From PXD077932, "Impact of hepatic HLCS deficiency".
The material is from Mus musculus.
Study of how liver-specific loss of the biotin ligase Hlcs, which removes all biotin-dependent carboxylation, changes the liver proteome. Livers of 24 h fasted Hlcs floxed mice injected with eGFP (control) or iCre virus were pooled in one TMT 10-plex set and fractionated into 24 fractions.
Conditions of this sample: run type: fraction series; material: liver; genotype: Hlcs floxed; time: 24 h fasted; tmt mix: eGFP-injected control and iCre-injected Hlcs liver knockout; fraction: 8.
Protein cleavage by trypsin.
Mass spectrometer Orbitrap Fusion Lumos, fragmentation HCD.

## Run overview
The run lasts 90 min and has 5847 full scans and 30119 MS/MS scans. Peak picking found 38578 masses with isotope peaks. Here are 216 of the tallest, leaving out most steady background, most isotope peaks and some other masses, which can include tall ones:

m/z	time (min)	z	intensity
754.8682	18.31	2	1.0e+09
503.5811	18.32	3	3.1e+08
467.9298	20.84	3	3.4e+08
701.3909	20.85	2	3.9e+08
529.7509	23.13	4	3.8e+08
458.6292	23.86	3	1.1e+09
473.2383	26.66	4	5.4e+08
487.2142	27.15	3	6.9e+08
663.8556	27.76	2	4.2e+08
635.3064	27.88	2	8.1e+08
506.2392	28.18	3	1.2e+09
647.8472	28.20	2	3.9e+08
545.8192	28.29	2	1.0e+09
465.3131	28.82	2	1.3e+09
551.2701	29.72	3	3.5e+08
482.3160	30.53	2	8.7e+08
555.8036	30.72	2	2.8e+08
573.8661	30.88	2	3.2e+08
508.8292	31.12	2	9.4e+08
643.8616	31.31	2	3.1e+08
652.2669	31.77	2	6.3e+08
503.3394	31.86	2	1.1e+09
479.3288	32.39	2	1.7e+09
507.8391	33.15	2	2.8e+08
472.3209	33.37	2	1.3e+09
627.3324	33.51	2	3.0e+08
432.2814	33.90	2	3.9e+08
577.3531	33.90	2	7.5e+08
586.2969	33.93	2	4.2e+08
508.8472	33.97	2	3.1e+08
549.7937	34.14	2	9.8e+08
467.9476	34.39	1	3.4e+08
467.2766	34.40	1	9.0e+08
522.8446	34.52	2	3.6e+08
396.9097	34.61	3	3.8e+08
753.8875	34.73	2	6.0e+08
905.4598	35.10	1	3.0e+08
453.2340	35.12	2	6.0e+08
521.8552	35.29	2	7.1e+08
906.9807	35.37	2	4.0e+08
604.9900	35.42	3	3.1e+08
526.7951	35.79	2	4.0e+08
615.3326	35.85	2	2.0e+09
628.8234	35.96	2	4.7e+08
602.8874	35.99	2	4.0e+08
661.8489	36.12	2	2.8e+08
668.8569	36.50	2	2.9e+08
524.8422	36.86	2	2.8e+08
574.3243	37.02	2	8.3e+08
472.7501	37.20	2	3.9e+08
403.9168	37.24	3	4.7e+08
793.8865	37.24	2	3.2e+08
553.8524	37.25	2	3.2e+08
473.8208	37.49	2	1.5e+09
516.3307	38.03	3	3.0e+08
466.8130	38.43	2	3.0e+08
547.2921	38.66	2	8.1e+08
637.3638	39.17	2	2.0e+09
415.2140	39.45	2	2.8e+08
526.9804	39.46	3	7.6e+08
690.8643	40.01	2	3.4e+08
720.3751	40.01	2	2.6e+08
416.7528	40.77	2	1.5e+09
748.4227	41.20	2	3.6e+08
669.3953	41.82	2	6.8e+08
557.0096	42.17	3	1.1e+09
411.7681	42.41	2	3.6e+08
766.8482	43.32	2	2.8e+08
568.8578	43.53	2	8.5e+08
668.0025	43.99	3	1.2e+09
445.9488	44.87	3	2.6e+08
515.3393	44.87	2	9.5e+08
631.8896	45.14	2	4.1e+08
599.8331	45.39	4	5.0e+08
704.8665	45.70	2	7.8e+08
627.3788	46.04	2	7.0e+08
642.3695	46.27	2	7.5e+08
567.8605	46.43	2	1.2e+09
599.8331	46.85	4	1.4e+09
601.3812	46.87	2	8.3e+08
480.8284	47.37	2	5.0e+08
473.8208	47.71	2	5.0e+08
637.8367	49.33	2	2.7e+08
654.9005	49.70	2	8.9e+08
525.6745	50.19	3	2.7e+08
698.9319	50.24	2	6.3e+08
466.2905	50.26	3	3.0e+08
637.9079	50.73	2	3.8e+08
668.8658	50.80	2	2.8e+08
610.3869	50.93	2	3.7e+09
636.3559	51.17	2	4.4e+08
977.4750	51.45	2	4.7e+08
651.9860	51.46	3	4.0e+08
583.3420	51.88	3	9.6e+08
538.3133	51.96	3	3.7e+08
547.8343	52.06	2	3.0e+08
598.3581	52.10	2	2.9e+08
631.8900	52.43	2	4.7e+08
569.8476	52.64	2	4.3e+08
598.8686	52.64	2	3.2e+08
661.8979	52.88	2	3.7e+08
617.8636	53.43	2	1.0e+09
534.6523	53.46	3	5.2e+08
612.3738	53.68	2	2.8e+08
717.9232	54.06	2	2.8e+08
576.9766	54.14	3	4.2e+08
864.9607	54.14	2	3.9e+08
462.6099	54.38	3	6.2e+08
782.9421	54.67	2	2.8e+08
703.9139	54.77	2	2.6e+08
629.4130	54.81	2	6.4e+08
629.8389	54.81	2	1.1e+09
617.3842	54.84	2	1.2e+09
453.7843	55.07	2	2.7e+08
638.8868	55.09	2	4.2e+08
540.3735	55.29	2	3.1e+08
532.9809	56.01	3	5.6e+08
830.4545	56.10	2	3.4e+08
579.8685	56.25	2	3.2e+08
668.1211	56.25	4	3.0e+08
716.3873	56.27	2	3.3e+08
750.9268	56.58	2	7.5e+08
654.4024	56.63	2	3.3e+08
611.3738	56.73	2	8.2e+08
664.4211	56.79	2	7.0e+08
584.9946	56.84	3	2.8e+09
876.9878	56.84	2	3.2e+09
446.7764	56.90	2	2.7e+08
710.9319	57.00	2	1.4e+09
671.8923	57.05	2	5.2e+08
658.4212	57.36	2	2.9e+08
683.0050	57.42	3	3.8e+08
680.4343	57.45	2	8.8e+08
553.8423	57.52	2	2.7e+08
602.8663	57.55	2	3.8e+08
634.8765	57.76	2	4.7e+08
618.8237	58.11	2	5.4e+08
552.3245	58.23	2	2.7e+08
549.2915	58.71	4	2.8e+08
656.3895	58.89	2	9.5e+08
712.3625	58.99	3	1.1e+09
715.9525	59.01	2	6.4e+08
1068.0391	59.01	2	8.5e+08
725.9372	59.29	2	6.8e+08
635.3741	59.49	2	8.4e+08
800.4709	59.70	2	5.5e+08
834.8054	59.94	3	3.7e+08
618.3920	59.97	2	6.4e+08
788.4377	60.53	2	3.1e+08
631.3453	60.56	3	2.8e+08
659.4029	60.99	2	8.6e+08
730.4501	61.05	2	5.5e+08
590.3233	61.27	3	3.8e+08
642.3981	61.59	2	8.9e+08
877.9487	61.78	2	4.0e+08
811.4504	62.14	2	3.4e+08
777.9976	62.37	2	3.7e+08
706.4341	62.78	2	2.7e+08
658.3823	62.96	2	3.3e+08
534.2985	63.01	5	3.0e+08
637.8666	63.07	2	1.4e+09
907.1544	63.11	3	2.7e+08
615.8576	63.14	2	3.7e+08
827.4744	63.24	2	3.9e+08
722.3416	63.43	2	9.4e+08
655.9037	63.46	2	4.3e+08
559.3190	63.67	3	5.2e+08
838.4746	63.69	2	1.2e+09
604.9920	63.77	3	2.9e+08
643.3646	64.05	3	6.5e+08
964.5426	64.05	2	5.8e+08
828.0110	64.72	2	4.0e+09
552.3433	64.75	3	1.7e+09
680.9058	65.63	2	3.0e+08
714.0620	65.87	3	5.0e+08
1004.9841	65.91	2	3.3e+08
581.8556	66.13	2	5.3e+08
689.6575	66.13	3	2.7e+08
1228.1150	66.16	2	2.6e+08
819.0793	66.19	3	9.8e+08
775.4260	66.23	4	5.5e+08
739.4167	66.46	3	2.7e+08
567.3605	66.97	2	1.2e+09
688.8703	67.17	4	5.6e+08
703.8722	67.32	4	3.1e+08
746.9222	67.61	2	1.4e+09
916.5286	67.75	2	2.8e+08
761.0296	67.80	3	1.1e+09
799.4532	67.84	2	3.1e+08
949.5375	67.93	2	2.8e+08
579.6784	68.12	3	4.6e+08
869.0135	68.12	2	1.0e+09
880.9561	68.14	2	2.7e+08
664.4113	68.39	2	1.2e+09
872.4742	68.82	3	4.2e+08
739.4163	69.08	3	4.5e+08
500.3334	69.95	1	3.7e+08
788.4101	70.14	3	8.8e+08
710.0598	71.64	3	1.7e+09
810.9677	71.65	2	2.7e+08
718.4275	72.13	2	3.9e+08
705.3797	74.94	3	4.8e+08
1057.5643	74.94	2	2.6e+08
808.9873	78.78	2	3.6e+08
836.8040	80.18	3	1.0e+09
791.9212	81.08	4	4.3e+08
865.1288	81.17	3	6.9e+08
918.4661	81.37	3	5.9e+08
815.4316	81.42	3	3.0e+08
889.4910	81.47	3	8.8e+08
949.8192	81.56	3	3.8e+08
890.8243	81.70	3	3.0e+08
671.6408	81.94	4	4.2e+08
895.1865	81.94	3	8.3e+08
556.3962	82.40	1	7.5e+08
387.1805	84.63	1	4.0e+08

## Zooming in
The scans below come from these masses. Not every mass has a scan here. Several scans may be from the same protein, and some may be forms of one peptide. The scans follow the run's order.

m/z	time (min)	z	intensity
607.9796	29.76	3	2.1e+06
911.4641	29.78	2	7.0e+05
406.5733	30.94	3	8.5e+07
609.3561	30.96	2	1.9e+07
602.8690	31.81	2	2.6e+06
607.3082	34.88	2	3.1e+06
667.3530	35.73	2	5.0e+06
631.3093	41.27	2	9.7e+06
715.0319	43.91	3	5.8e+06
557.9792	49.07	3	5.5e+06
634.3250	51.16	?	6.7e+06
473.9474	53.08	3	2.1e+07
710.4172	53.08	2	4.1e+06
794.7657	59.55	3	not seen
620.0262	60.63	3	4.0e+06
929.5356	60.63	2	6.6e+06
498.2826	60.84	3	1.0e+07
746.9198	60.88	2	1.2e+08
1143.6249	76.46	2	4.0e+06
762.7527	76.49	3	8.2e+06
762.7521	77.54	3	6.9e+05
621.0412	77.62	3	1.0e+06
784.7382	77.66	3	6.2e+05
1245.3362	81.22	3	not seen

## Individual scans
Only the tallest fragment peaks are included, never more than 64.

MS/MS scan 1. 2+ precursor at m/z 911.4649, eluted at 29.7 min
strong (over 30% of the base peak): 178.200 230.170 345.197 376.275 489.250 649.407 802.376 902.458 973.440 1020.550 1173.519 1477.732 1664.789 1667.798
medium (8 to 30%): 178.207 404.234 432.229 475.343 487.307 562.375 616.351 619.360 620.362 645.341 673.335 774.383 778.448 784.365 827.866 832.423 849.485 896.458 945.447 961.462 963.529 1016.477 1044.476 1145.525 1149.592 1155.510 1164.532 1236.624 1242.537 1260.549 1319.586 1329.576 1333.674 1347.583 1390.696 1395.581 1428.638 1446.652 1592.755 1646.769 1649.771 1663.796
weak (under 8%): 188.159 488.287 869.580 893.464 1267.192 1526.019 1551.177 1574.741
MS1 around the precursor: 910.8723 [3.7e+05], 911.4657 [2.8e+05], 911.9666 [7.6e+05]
Interpreted peaks: y(1)+ at 376.275; y(2)+ at 475.343; y(3)+ at 562.375; y(4)+ at 649.407; y(5)+ at 778.448; y(6)+ at 849.485; y(7)+ at 963.529; y(8)+ at 1020.550; y(9)+ at 1149.592; y(10)+ at 1236.624; y(11)+ at 1333.674; y(12)+ at 1390.696; y(13)+ at 1477.732; b(1)+ at 345.197; b(2)+ at 432.229; b(3)+ at 489.250; b(5)+ at 673.335; b(6)+ at 802.376; b(8)+ at 973.440; b(9)+ at 1044.476; b(10)+ at 1173.519; b(11)+ at 1260.549; b(12)+ at 1347.583; b(13)+ at 1446.652; b(6)-H2O+ at 784.365; b(10)-H2O+ at 1155.510; b(11)-H2O+ at 1242.537; b(12)-H2O+ at 1329.576; b(13)-H2O+ at 1428.638; a(2)+ at 404.234; a(5)+ at 645.341; a(6)+ at 774.383; a(8)+ at 945.447; a(9)+ at 1016.477; a(10)+ at 1145.525; a(12)+ at 1319.586; precursor-H2O++ at 902.458; intact tag at 230.170
Likeliest peptide: (tmt)-DSGPSEGNAESSVK(tmt)
Reliability: 0.99
Source protein: TBC1 domain family member 8B (Tbc1d8b, A3KGB4)

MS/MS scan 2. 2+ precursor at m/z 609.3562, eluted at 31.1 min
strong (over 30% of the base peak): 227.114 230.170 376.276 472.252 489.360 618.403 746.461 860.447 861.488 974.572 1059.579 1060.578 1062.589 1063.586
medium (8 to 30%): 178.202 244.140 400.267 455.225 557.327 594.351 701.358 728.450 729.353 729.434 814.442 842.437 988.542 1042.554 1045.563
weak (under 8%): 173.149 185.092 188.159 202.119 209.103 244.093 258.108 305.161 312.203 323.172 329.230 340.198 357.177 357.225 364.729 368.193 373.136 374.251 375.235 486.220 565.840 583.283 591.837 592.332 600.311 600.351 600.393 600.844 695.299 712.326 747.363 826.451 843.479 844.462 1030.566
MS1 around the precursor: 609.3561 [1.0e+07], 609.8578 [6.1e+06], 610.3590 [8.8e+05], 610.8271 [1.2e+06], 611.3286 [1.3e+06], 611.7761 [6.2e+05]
Interpreted peaks: y(1)+ at 376.276; y(2)+ at 489.360; y(3)+ at 618.403; y(4)+ at 746.461; y(5)+ at 861.488; y(6)+ at 974.572; y(7)++ at 565.840; b(2)+ at 244.140; b(3)+ at 357.225; b(4)+ at 472.252; b(5)+ at 600.311; b(6)+ at 729.353; b(7)+ at 842.437; y(3)-H2O+ at 600.393; y(4)-H2O+ at 728.450; y(4)-NH3+ at 729.434; y(4)-H2O++ at 364.729; y(5)-H2O+ at 843.479; y(5)-NH3+ at 844.462; y(7)-NH3++ at 557.327; b(2)-NH3+ at 227.114; b(3)-NH3+ at 340.198; b(4)-NH3+ at 455.225; b(5)-NH3+ at 583.283; b(6)-NH3+ at 712.326; a(3)+ at 329.230; a(6)+ at 701.358; a(7)+ at 814.442; precursor-H2O++ at 600.351; precursor-NH3++ at 600.844; internal-DQ at 244.093; internal-QE at 258.108; internal-LDQ at 357.177; internal-DQE at 373.136; internal-LDQE at 486.220; intact tag at 230.170
Likeliest peptide: SRLDQELK(tmt)
Reliability: 0.99
Source protein: Small ribosomal subunit protein uS4 (Rps9, Q6ZWN5)

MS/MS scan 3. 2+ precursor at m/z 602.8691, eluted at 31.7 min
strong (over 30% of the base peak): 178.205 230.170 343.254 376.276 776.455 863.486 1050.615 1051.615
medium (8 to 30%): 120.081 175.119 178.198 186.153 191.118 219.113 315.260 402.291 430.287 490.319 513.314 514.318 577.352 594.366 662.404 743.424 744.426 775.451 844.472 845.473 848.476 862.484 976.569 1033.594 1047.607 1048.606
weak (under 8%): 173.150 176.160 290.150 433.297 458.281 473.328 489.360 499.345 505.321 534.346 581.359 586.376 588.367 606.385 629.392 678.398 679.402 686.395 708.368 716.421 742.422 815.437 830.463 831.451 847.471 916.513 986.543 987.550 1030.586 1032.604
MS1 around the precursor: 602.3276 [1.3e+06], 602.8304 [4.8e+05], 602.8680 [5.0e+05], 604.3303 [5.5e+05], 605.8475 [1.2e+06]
Interpreted peaks: y(1)+ at 376.276; y(2)+ at 490.319; y(3)+ at 577.352; y(4)+ at 678.398; y(5)+ at 775.451; y(6)+ at 862.484; b(1)+ at 343.254; b(2)+ at 430.287; y(6)-H2O+ at 844.472; a(1)+ at 315.260; a(2)+ at 402.291; a(3)+ at 499.345; intact tag at 230.170
Likeliest peptide: (tmt)-LSPTSNK(tmt)
Reliability: 0.99
Source protein: Tight junction protein 2 (Tjp2, Q9Z0U1)

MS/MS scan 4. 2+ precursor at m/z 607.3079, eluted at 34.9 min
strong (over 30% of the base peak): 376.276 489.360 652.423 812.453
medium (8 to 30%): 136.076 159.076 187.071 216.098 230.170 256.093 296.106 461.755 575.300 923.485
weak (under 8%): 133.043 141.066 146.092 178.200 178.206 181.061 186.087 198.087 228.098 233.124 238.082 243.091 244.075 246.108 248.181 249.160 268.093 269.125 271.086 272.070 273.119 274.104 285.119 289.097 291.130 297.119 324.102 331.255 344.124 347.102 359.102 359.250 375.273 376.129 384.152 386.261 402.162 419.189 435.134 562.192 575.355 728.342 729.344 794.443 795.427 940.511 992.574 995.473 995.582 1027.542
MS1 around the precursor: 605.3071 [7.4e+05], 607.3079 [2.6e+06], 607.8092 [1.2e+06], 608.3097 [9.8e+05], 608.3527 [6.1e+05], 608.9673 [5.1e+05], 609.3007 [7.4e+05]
Interpreted peaks: y(1)+ at 376.276; y(2)+ at 489.360; y(3)+ at 652.423; y(4)+ at 812.453; y(5)+ at 940.511; y(6)+ at 1027.542; b(2)+ at 187.071; b(3)+ at 274.104; b(4)+ at 402.162; b(5)+ at 562.192; y(1)-NH3+ at 359.250; y(4)-H2O+ at 794.443; y(4)-NH3+ at 795.427; y(5)-NH3+ at 923.485; b(3)-H2O+ at 256.093; b(4)-H2O+ at 384.152; a(2)+ at 159.076; a(3)+ at 246.108; internal-SQ-H2O at 198.087; internal-SQ at 216.098; internal-QC(cam) at 289.097; internal-C(cam)Y-CO at 296.106; internal-C(cam)Y at 324.102; internal-SQC(cam) at 376.129; imm C(cam) at 133.043; imm Y at 136.076; intact tag at 230.170
Likeliest peptide: DASQC(cam)YIK(tmt)
Reliability: 0.99
Source protein: Thioredoxin reductase 2, mitochondrial (Txnrd2, Q9JLT4)

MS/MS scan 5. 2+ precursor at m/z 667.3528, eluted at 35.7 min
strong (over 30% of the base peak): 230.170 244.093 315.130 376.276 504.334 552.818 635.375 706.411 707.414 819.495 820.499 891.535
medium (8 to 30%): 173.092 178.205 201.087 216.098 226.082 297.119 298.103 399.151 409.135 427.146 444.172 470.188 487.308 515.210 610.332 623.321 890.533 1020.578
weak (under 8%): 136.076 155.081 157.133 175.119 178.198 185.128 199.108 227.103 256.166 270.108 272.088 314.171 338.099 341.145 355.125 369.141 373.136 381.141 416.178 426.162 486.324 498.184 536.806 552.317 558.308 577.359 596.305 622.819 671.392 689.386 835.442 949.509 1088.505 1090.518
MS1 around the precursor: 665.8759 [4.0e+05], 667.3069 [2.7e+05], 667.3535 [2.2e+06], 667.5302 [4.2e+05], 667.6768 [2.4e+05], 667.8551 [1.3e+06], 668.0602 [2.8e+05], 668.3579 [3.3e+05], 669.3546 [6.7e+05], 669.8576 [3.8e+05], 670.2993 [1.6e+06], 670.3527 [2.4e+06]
Interpreted peaks: y(1)+ at 376.276; y(2)+ at 504.334; y(3)+ at 635.375; y(4)+ at 706.411; y(5)+ at 819.495; y(6)+ at 890.533; b(2)+ at 201.087; b(3)+ at 315.130; b(4)+ at 444.172; b(5)+ at 515.210; y(2)-H2O+ at 486.324; y(2)-NH3+ at 487.308; y(4)-NH3+ at 689.386; y(8)-H2O++ at 558.308; y(9)-NH3++ at 623.321; b(3)-H2O+ at 297.119; b(3)-NH3+ at 298.103; b(4)-H2O+ at 426.162; b(4)-NH3+ at 427.146; b(5)-NH3+ at 498.184; a(2)+ at 173.092; a(4)+ at 416.178; internal-AL-CO at 157.133; internal-AL at 185.128; internal-EN-CO at 216.098; internal-EN-H2O at 226.082; internal-EN at 244.093; internal-ALA at 256.166; internal-EAL at 314.171; internal-ENE-H2O at 355.125; internal-ENE at 373.136; intact tag at 230.170
Likeliest peptide: AENEALAMQK(tmt)
Reliability: 0.99
Source protein: B-cell receptor-associated protein 31 (Bcap31, Q61335)

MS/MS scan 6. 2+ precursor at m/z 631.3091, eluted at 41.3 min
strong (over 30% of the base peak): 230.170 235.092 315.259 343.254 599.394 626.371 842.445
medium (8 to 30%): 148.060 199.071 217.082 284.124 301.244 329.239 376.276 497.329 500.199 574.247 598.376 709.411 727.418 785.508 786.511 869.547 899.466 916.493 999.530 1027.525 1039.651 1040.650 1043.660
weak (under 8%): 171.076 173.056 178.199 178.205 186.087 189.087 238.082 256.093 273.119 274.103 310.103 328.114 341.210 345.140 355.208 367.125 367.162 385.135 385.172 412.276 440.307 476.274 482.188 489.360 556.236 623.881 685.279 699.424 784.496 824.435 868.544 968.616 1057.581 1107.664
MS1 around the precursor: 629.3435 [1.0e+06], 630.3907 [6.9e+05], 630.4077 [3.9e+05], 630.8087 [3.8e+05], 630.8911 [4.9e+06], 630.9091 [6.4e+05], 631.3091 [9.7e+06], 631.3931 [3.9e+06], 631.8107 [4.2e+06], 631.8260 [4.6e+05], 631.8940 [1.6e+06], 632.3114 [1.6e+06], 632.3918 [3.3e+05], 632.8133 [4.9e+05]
Interpreted peaks: y(1)+ at 148.060; y(2)+ at 235.092; b(1)+ at 343.254; b(2)+ at 440.307; b(3)+ at 497.329; b(4)+ at 626.371; b(5)+ at 727.418; b(6)+ at 842.445; b(7)+ at 899.466; b(8)+ at 1027.525; y(2)-H2O+ at 217.082; y(3)-H2O+ at 345.140; b(5)-H2O+ at 709.411; b(6)-H2O+ at 824.435; a(1)+ at 315.259; a(4)+ at 598.376; a(5)+ at 699.424; a(8)+ at 999.530; internal-DG at 173.056; internal-GQ at 186.087; internal-TDG-H2O at 256.093; internal-GQS at 273.119; internal-TDG at 274.103; internal-PGE at 284.124; internal-PGET at 385.172; internal-PGETD at 500.199; intact tag at 230.170
Likeliest peptide: (tmt)-LPGETDGQSE
Reliability: 0.99
Source protein: Lysophospholipase-like protein 1 (Lyplal1, Q3UFF7)

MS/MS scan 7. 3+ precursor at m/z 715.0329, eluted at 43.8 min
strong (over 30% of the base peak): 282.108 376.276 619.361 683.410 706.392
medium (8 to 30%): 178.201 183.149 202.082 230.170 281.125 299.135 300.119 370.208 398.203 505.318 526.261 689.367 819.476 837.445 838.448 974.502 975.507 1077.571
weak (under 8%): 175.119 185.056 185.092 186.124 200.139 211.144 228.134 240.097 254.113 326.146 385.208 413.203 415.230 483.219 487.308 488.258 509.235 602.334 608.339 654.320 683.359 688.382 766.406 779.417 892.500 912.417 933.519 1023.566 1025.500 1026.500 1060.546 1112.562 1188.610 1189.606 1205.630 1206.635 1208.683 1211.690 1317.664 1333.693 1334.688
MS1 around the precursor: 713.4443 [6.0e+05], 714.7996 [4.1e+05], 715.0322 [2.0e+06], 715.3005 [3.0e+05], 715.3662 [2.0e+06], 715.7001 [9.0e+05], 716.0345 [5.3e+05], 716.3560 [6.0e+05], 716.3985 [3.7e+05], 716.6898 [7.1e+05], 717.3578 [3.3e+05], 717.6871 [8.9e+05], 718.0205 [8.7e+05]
Interpreted peaks: y(1)+ at 376.276; y(2)+ at 505.318; y(3)+ at 619.361; y(4)+ at 706.392; y(5)+ at 819.476; y(6)+ at 933.519; y(8)+ at 1077.571; y(9)+ at 1205.630; y(10)+ at 1333.693; b(3)+ at 300.119; b(4)+ at 413.203; y(2)-H2O+ at 487.308; y(3)-NH3+ at 602.334; y(4)-H2O+ at 688.382; y(4)-NH3+ at 689.367; y(8)-NH3+ at 1060.546; y(9)-NH3+ at 1188.610; b(2)-H2O+ at 185.056; b(3)-H2O+ at 282.108; a(4)+ at 385.208; internal-PL-CO at 183.149; internal-SP at 185.092; internal-VQ-CO at 200.139; internal-SN at 202.082; internal-PL at 211.144; internal-VQ at 228.134; internal-PSN-H2O at 281.125; internal-PSN at 299.135; internal-PSNV at 398.203; internal-PSNVQ at 526.261; internal-PLPSNV at 608.339; internal-PSNVQQ at 654.320; intact tag at 230.170; y(9)-NH3+ isotope at 1189.606; y(9)+ isotope at 1206.635; y(10)+ isotope at 1334.688
Likeliest peptide: DSPLPSNVQQGSNISNEK(tmt)
Reliability: 0.99
Source protein: TBC1 domain family member 8B (Tbc1d8b, A3KGB4)

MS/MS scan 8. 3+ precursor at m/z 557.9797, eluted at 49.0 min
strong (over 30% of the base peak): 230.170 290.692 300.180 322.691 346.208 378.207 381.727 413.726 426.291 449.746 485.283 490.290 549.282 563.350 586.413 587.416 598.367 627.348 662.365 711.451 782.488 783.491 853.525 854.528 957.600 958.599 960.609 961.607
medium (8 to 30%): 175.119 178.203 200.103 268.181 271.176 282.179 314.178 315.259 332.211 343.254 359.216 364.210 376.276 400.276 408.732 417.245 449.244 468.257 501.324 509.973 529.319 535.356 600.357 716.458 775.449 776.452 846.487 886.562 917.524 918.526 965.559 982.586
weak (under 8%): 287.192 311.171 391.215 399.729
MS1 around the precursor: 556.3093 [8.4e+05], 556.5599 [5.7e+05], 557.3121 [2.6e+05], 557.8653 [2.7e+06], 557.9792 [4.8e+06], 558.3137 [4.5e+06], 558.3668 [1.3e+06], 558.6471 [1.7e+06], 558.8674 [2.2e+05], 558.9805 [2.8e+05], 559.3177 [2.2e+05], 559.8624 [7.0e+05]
Interpreted peaks: y(1)+ at 175.119; y(5)+ at 549.282; y(6)+ at 662.365; y(7)+ at 775.449; y(8)+ at 846.487; y(9)+ at 917.524; b(1)+ at 343.254; b(2)+ at 490.290; b(3)+ at 627.348; b(3)++ at 314.178; b(4)++ at 378.207; b(5)++ at 413.726; b(6)++ at 449.244; y(2)-NH3+ at 271.176; y(5)-CH4SO+ at 485.283; y(6)-CH4SO+ at 598.367; y(7)-CH4SO+ at 711.451; y(8)-CH4SO+ at 782.488; y(9)-CH4SO+ at 853.525; b(2)-CH4SO+ at 426.291; b(3)-CH4SO+ at 563.350; a(1)+ at 315.259; intact tag at 230.170
Likeliest peptide: (tmt)-LM(ox)HQAALLGGM(ox)IR
Reliability: 0.99
Source protein: Thioredoxin reductase 2, mitochondrial (Txnrd2, Q9JLT4)

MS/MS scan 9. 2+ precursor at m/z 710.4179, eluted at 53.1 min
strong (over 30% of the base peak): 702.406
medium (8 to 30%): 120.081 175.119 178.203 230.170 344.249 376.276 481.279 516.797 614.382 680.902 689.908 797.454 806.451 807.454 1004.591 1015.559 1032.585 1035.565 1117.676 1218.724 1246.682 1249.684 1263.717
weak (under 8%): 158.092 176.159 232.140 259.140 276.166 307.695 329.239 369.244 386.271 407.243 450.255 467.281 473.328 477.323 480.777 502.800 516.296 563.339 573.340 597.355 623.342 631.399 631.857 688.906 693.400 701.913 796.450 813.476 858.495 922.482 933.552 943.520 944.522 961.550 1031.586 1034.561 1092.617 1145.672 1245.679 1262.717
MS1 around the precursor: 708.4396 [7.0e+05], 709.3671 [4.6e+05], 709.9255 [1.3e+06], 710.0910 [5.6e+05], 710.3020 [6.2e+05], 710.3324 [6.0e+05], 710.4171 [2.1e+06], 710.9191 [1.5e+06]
Interpreted peaks: y(1)+ at 175.119; y(2)+ at 276.166; y(7)+ at 806.451; y(9)+ at 1034.561; b(1)+ at 386.271; b(3)+ at 614.382; b(5)+ at 813.476; b(5)++ at 407.243; b(6)++ at 480.777; b(7)+ at 1031.586; b(7)++ at 516.296; y(1)-NH3+ at 158.092; y(2)-NH3+ at 259.140; b(3)-NH3+ at 597.355; b(5)-NH3+ at 796.450; b(6)-NH3+ at 943.520; imm F at 120.081; intact tag at 230.170
Likeliest peptide: (tmt)-RIDQAFALTR
Reliability: 0.99
Source protein: Cysteine sulfinic acid decarboxylase (Csad, Q9DBE0)

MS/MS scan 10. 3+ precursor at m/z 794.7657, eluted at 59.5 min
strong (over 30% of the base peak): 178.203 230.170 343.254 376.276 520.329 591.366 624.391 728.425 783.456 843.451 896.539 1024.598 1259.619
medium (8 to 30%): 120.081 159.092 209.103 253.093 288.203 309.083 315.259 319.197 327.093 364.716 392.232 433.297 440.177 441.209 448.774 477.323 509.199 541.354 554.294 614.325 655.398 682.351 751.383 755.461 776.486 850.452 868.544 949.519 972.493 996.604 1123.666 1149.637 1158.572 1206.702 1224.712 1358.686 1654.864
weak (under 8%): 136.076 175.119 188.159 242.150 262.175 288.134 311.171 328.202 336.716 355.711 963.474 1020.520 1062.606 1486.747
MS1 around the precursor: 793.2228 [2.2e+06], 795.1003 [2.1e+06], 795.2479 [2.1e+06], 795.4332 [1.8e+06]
Interpreted peaks: y(1)+ at 376.276; y(2)+ at 433.297; y(3)+ at 520.329; y(4)+ at 591.366; y(5)+ at 728.425; y(5)++ at 364.716; y(6)+ at 843.451; y(7)+ at 972.493; y(8)+ at 1158.572; y(9)+ at 1259.619; y(10)+ at 1358.686; y(11)+ at 1486.747; y(16)++ at 1020.520; b(1)+ at 343.254; b(3)+ at 541.354; b(4)+ at 655.398; b(5)+ at 783.456; b(6)+ at 896.539; b(7)+ at 1024.598; b(8)+ at 1123.666; b(9)+ at 1224.712; b(12)+ at 1654.864; y(5)-H2O++ at 355.711; y(15)-NH3++ at 963.474; b(9)-H2O+ at 1206.702; a(1)+ at 315.259; a(5)+ at 755.461; a(6)+ at 868.544; a(7)+ at 996.604; internal-HA at 209.103; internal-QL at 242.150; internal-DH at 253.093; internal-TW at 288.134; internal-PTNQ at 441.209; internal-PTNQL at 554.294; internal-PTNQLQ at 682.351; imm W at 159.092; intact tag at 230.170
Likeliest peptide: (tmt)-LPTNQLQVTWEDHASGK(tmt)
Reliability: 0.99
Source protein: Thioredoxin reductase 2, mitochondrial (Txnrd2, Q9JLT4)

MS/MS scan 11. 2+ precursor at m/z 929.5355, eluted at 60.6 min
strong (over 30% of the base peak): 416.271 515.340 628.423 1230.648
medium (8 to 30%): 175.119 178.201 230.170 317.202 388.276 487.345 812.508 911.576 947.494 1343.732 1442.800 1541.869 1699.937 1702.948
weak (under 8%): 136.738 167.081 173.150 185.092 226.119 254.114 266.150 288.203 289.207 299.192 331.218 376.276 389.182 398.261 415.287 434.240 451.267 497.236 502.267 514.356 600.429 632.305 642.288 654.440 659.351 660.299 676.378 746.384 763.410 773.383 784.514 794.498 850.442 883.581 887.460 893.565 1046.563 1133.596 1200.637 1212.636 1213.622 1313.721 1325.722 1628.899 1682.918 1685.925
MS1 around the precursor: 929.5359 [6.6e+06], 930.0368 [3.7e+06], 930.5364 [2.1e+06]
Interpreted peaks: y(1)+ at 175.119; y(2)+ at 288.203; y(3)+ at 451.267; y(5)+ at 676.378; y(6)+ at 763.410; y(7)+ at 850.442; y(8)+ at 947.494; y(9)+ at 1046.563; y(10)+ at 1133.596; y(11)+ at 1230.648; y(12)+ at 1343.732; y(13)+ at 1442.800; y(14)+ at 1541.869; b(1)+ at 317.202; b(2)+ at 416.271; b(3)+ at 515.340; b(4)+ at 628.423; b(6)+ at 812.508; b(7)+ at 911.576; y(3)-NH3+ at 434.240; y(5)-NH3+ at 659.351; y(6)-NH3+ at 746.384; y(11)-H2O+ at 1212.636; y(11)-NH3+ at 1213.622; y(12)-H2O+ at 1325.722; b(2)-H2O+ at 398.261; b(6)-H2O+ at 794.498; b(7)-H2O+ at 893.565; a(1)+ at 289.207; a(2)+ at 388.276; a(3)+ at 487.345; a(4)+ at 600.429; a(6)+ at 784.514; a(7)+ at 883.581; internal-PS-H2O at 167.081; internal-PS at 185.092; internal-PQ at 226.119; internal-PQY at 389.182; internal-PSSPQ at 497.236; internal-PQYI at 502.267; internal-PSSPQY at 660.299; intact tag at 230.170
Likeliest peptide: (tmt)-SVVLPSVPSSPQYIR
Reliability: 0.99
Source protein: Acetyl-coenzyme A thioesterase (Acot12, Q9DBK0)

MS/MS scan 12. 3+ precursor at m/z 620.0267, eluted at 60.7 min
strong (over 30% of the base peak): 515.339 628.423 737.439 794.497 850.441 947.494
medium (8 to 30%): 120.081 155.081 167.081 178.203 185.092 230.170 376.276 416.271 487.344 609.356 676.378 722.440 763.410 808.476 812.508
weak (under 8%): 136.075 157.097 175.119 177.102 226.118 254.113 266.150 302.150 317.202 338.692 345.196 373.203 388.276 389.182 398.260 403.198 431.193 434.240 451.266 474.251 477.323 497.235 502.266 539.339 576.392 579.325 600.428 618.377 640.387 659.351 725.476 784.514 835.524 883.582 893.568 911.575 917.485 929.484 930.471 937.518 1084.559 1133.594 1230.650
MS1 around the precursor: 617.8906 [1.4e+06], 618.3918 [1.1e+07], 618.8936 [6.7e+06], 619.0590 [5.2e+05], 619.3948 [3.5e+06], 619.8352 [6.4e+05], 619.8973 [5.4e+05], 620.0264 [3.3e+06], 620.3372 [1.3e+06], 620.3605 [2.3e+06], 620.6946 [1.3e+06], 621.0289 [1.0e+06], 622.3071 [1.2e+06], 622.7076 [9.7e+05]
The same neutral mass as scan 11, in a different charge state and at about the same time. Recurring here: that scan's y(1)+, y(3)+, y(5)+, y(6)+, y(7)+, y(8)+, y(10)+ and y(11)+.
Interpreted peaks: y(1)+ at 175.119; y(3)+ at 451.266; y(4)+ at 579.325; y(5)+ at 676.378; y(5)++ at 338.692; y(6)+ at 763.410; y(7)+ at 850.441; y(8)+ at 947.494; y(8)++ at 474.251; y(10)+ at 1133.594; y(11)+ at 1230.650; b(1)+ at 317.202; b(2)+ at 416.271; b(3)+ at 515.339; b(4)+ at 628.423; b(5)+ at 725.476; b(6)+ at 812.508; b(7)+ at 911.575; y(3)-NH3+ at 434.240; y(5)-NH3+ at 659.351; y(6)-H2O++ at 373.203; y(8)-H2O+ at 929.484; y(8)-NH3+ at 930.471; b(2)-H2O+ at 398.260; b(6)-H2O+ at 794.497; b(7)-H2O+ at 893.568; a(2)+ at 388.276; a(3)+ at 487.344; a(4)+ at 600.428; a(6)+ at 784.514; a(7)+ at 883.582; internal-PS-CO at 157.097; internal-PS-H2O at 167.081; internal-PS at 185.092; internal-PQ at 226.118; internal-PQY at 389.182; internal-PSSPQ at 497.235; internal-PQYI at 502.266; imm Y at 136.075; intact tag at 230.170
Likeliest peptide: (tmt)-SVVLPSVPSSPQYIR
Reliability: 0.99
Source protein: Acetyl-coenzyme A thioesterase (Acot12, Q9DBK0)

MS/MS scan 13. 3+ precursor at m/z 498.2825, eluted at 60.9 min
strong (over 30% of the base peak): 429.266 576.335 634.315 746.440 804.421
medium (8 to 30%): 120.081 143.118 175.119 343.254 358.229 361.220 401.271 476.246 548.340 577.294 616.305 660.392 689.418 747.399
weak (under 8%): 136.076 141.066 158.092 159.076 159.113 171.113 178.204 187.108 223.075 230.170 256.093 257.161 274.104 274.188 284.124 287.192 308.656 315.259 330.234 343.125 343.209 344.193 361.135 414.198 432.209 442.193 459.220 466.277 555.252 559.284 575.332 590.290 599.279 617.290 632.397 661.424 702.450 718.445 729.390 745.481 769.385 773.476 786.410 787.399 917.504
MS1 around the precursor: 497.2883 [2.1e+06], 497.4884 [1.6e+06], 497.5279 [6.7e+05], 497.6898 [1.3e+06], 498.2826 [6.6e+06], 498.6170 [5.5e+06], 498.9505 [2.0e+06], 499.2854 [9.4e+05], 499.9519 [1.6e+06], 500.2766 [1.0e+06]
Interpreted peaks: y(1)+ at 175.119; y(2)+ at 274.188; y(3)+ at 361.220; y(4)+ at 476.246; y(5)+ at 577.294; y(6)+ at 634.315; y(7)+ at 747.399; y(8)+ at 804.421; y(9)+ at 917.504; b(1)+ at 287.192; b(2)+ at 358.229; b(3)+ at 429.266; b(4)+ at 576.335; b(5)+ at 689.418; b(6)+ at 746.440; y(1)-NH3+ at 158.092; y(2)-NH3+ at 257.161; y(3)-H2O+ at 343.209; y(3)-NH3+ at 344.193; y(4)-NH3+ at 459.220; y(5)-H2O+ at 559.284; y(6)-H2O+ at 616.305; y(6)-NH3+ at 617.290; y(6)-H2O++ at 308.656; y(7)-H2O+ at 729.390; y(8)-H2O+ at 786.410; y(8)-NH3+ at 787.399; a(2)+ at 330.234; a(3)+ at 401.271; a(4)+ at 548.340; a(5)+ at 661.424; a(6)+ at 718.445; internal-GT-H2O at 141.066; internal-LG-CO at 143.118; internal-GT at 159.076; internal-SV-CO at 159.113; internal-LG at 171.113; internal-SV at 187.108; internal-GTD-H2O at 256.093; internal-GTD at 274.104; internal-GTDS at 361.135; imm F at 120.081; intact tag at 230.170
Likeliest peptide: (tmt)-GAAFLGLGTDSVR
Reliability: 0.99
Source protein: Cysteine sulfinic acid decarboxylase (Csad, Q9DBE0)

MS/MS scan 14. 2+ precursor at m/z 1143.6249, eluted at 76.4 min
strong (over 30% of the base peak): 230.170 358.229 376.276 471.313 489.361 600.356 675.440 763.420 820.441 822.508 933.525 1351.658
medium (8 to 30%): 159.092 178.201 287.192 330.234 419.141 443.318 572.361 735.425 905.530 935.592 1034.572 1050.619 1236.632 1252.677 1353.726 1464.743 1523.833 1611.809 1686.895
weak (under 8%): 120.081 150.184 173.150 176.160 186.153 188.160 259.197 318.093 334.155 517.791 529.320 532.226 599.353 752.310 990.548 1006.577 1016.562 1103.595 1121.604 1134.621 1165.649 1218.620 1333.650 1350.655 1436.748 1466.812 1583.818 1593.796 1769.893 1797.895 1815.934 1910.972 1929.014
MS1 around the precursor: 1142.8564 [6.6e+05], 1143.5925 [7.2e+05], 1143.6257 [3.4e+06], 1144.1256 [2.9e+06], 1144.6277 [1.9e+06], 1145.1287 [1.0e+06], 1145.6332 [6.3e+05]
Interpreted peaks: y(1)+ at 376.276; y(2)+ at 489.361; y(3)+ at 675.440; y(4)+ at 822.508; y(5)+ at 935.592; y(6)+ at 1050.619; y(7)+ at 1165.649; y(8)+ at 1252.677; y(9)+ at 1353.726; y(10)+ at 1466.812; y(11)+ at 1523.833; y(12)+ at 1686.895; y(13)+ at 1815.934; y(14)+ at 1929.014; b(1)+ at 287.192; b(2)+ at 358.229; b(3)+ at 471.313; b(4)+ at 600.356; b(5)+ at 763.420; b(6)+ at 820.441; b(7)+ at 933.525; b(8)+ at 1034.572; b(9)+ at 1121.604; b(10)+ at 1236.632; b(11)+ at 1351.658; b(12)+ at 1464.743; b(13)+ at 1611.809; b(14)+ at 1797.895; b(15)+ at 1910.972; b(8)-H2O+ at 1016.562; b(9)-H2O+ at 1103.595; b(10)-H2O+ at 1218.620; b(11)-H2O+ at 1333.650; b(13)-H2O+ at 1593.796; a(1)+ at 259.197; a(2)+ at 330.234; a(3)+ at 443.318; a(4)+ at 572.361; a(5)+ at 735.425; a(7)+ at 905.530; a(8)+ at 1006.577; a(12)+ at 1436.748; a(13)+ at 1583.818; a(14)+ at 1769.893; precursor-H2O++ at 1134.621; internal-SDD at 318.093; internal-FW at 334.155; internal-TSDD at 419.141; imm F at 120.081; imm W at 159.092; intact tag at 230.170
Likeliest peptide: (tmt)-GALEYGITSDDIFWLK(tmt)
Reliability: 0.99
Source protein: Thioredoxin reductase 2, mitochondrial (Txnrd2, Q9JLT4)

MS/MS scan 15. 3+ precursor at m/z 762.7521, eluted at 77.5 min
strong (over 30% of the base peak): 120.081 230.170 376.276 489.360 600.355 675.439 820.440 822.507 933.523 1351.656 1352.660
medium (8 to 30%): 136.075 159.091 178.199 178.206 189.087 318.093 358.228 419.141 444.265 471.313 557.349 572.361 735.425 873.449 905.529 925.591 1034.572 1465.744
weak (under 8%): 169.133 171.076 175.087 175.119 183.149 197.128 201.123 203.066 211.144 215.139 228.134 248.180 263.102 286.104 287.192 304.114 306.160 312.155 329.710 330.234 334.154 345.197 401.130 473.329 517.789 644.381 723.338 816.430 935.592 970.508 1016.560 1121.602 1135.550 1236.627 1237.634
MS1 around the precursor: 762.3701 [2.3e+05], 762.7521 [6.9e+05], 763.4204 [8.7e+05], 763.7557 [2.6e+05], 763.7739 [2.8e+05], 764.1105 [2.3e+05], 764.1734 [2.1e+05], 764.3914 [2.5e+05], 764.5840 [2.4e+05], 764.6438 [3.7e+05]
The same neutral mass as scan 14, at another charge. The peaks in common include scan 14's b(9)+, b(10)+, b(11)+, y(1)+, y(2)+, y(3)+, y(4)+ and y(5)+.
Interpreted peaks: y(1)+ at 376.276; y(2)+ at 489.360; y(3)+ at 675.439; y(4)+ at 822.507; y(5)+ at 935.592; b(1)+ at 287.192; b(2)+ at 358.228; b(3)+ at 471.313; b(4)+ at 600.355; b(6)+ at 820.440; b(7)+ at 933.523; b(8)+ at 1034.572; b(9)+ at 1121.602; b(10)+ at 1236.627; b(11)+ at 1351.656; y(3)-NH3++ at 329.710; b(8)-H2O+ at 1016.560; a(2)+ at 330.234; a(4)+ at 572.361; a(7)+ at 905.529; internal-TS-H2O at 171.076; internal-TS at 189.087; internal-IT-H2O at 197.128; internal-SD at 203.066; internal-IT at 215.139; internal-TSD-H2O at 286.104; internal-TSD at 304.114; internal-FW-CO at 306.160; internal-SDD at 318.093; internal-FW at 334.154; internal-TSDD at 419.141; imm F at 120.081; imm Y at 136.075; imm W at 159.091; intact tag at 230.170; b(10)+ isotope at 1237.634; b(11)+ isotope at 1352.660
Likeliest peptide: (tmt)-GALEYGITSDDIFWLK(tmt)
Reliability: 0.99
Source protein: Thioredoxin reductase 2, mitochondrial (Txnrd2, Q9JLT4)

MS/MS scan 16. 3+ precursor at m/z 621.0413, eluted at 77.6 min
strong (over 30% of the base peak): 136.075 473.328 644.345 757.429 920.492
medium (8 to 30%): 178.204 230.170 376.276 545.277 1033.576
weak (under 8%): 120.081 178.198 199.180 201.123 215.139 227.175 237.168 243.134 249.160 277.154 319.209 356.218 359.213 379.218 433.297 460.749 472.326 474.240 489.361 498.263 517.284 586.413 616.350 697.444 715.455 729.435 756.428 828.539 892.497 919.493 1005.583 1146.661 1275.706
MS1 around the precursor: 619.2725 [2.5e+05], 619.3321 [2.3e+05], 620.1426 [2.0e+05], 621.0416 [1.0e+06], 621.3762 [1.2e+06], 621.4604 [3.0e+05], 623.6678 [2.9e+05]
Interpreted peaks: y(1)+ at 376.276; y(2)+ at 473.328; y(2)++ at 237.168; y(3)+ at 586.413; y(4)+ at 715.455; y(5)+ at 828.539; b(1)+ at 359.213; b(2)+ at 474.240; b(3)+ at 545.277; b(4)+ at 644.345; b(5)+ at 757.429; b(6)+ at 920.492; b(7)+ at 1033.576; b(8)+ at 1146.661; b(9)+ at 1275.706; y(4)-H2O+ at 697.444; a(3)+ at 517.284; a(4)+ at 616.350; a(5)+ at 729.435; a(6)+ at 892.497; a(7)+ at 1005.583; internal-LL-CO at 199.180; internal-LE-CO at 215.139; internal-LL at 227.175; internal-LE at 243.134; internal-LY-CO at 249.160; internal-LY at 277.154; internal-LLE at 356.218; imm Y at 136.075; intact tag at 230.170
Likeliest peptide: (tmt)-EDAVLYLLEIPK(tmt)
Reliability: 0.99
Source protein: Tight junction protein 2 (Tjp2, Q9Z0U1)

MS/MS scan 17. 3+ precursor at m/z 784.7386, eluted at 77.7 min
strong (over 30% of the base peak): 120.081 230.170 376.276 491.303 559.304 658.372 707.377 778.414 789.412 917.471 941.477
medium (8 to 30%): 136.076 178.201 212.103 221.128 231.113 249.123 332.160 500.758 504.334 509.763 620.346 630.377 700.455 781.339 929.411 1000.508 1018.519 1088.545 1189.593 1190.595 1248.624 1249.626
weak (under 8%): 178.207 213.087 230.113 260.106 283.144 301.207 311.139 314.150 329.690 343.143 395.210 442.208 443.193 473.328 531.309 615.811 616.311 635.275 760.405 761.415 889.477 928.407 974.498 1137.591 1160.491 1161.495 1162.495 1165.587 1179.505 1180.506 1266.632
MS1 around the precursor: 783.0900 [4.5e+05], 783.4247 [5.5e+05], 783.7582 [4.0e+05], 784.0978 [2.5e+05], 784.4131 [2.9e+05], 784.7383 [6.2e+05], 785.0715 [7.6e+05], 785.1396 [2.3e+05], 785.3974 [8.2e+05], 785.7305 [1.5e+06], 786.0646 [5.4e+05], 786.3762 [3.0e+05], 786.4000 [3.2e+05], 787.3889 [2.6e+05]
Interpreted peaks: y(1)+ at 376.276; y(2)+ at 504.334; y(4)+ at 700.455; y(7)++ at 531.309; b(4)+ at 781.339; b(5)+ at 928.407; b(7)-H2O+ at 1160.491; imm F at 120.081; imm Y at 136.076; intact tag at 230.170; b(7)-H2O+ isotope at 1161.495; b(7)-H2O+ 2nd isotope at 1162.495
Likeliest peptide: (tmt)-EDC(cam)FFYSLVFDPVQK(tmt)
Reliability: 0.45
Source protein: Metastasis-associated protein MTA2 (Mta2, Q9R190), if the peptide is right
Another precursor seems to contribute: (tmt)-AGSNVMQTFTFYASEDK(tmt), charge 3, m/z 785.40; its peaks: y(2)+ at 491.303; b(4)+ at 559.304; y(3)+ at 620.346; b(5)+ at 658.372; y(4)+ at 707.377; y(5)+ at 778.414; b(6)+ at 789.412; b(7)+ at 917.471; y(6)+ at 941.477; b(8)+ at 1018.519; y(7)+ at 1088.545; b(9)+ at 1165.587; y(8)+ at 1189.593; b(10)+ at 1266.632

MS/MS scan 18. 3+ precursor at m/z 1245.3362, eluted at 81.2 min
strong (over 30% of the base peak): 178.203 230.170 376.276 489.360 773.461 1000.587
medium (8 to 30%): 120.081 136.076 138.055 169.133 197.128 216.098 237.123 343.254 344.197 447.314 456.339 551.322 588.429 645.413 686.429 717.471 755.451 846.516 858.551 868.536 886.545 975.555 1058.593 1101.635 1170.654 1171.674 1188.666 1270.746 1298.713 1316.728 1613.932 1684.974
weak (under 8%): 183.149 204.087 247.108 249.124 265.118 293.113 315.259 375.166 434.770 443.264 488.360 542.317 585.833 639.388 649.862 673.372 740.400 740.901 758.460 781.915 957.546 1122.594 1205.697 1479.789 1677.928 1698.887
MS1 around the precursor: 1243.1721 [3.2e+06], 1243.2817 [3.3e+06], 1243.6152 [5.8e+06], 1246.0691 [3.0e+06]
Interpreted peaks: y(1)+ at 376.276; y(2)+ at 489.360; y(3)+ at 588.429; y(4)+ at 717.471; y(5)+ at 846.516; y(6)+ at 975.555; y(7)+ at 1122.594; y(12)+ at 1677.928; b(1)+ at 343.254; b(2)+ at 456.339; b(4)+ at 686.429; b(5)+ at 773.461; b(6)+ at 886.545; b(7)+ at 1000.587; b(8)+ at 1101.635; b(9)+ at 1188.666; b(10)+ at 1316.728; b(11)+ at 1479.789; y(6)-H2O+ at 957.546; y(7)-CH4SO+ at 1058.593; y(8)-CH4SO+ at 1171.674; y(9)-CH4SO+ at 1270.746; y(12)-CH4SO+ at 1613.932; y(13)-CH4SO+ at 1684.974; b(5)-H2O+ at 755.451; b(6)-H2O+ at 868.536; b(9)-H2O+ at 1170.654; b(10)-H2O+ at 1298.713; a(1)+ at 315.259; a(6)+ at 858.551; internal-PV-CO at 169.133; internal-PV at 197.128; internal-NT at 216.098; internal-YT-CO at 237.123; internal-YT-H2O at 247.108; internal-YT at 265.118; internal-YE at 293.113; internal-PVF at 344.197; internal-PVFV at 443.264; imm F at 120.081; imm Y at 136.076; intact tag at 230.170
Likeliest peptide: (tmt)-IITESLNTSQYTYEIAPVFVLM(ox)EEEVLK(tmt)
Reliability: 0.99
Source protein: Cysteine sulfinic acid decarboxylase (Csad, Q9DBE0)

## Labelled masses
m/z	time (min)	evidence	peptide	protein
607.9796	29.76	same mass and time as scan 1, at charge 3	(tmt)-DSGPSEGNAESSVK(tmt)	Tbc1d8b
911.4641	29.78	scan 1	(tmt)-DSGPSEGNAESSVK(tmt)	Tbc1d8b
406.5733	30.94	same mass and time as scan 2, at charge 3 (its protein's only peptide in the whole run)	SRLDQELK(tmt)	Rps9 (rests on one peptide)
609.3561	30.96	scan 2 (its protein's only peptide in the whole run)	SRLDQELK(tmt)	Rps9 (rests on one peptide)
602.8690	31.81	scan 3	(tmt)-LSPTSNK(tmt)	Tjp2
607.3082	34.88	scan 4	DASQC(cam)YIK(tmt)	Txnrd2
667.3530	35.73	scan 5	AENEALAMQK(tmt)	Bcap31
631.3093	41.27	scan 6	(tmt)-LPGETDGQSE	Lyplal1
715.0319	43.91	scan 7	DSPLPSNVQQGSNISNEK(tmt)	Tbc1d8b
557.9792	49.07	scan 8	(tmt)-LM(ox)HQAALLGGM(ox)IR	Txnrd2
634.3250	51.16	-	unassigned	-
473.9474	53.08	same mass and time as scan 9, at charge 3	(tmt)-RIDQAFALTR	Csad
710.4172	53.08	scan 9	(tmt)-RIDQAFALTR	Csad
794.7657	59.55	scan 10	(tmt)-LPTNQLQVTWEDHASGK(tmt)	Txnrd2
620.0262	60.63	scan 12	(tmt)-SVVLPSVPSSPQYIR	Acot12
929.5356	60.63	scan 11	(tmt)-SVVLPSVPSSPQYIR	Acot12
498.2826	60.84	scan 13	(tmt)-GAAFLGLGTDSVR	Csad
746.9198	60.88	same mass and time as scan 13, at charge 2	(tmt)-GAAFLGLGTDSVR	Csad
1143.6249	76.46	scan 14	(tmt)-GALEYGITSDDIFWLK(tmt)	Txnrd2
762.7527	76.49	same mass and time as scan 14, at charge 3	(tmt)-GALEYGITSDDIFWLK(tmt)	Txnrd2
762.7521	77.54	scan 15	(tmt)-GALEYGITSDDIFWLK(tmt)	Txnrd2
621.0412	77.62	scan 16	(tmt)-EDAVLYLLEIPK(tmt)	Tjp2
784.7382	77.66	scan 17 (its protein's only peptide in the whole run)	(tmt)-EDC(cam)FFYSLVFDPVQK(tmt) (only a guess)	Mta2, if the peptide is right (rests on one peptide)
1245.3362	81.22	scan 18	(tmt)-IITESLNTSQYTYEIAPVFVLM(ox)EEEVLK(tmt)	Csad

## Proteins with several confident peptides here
- Scans 1 and 7: 2 peptides of TBC1 domain family member 8B (Tbc1d8b, A3KGB4). These scans cover residues 716-733 and 1044-1057 of its 1114 residues.
- Scans 3 and 16: 2 peptides of Tight junction protein 2 (Tjp2, Q9Z0U1). These scans cover residues 549-560 and 810-816 of its 1167 residues.
- Scans 4, 8, 10, 14 and 15: 4 peptides of Thioredoxin reductase 2, mitochondrial (Txnrd2, Q9JLT4). These scans cover residues 96-108, 200-215, 287-303 and 442-449 of its 524 residues.
- Scans 9, 13 and 18: 3 peptides of Cysteine sulfinic acid decarboxylase (Csad, Q9DBE0). These scans cover residues 106-133, 197-209 and 380-389 of its 493 residues.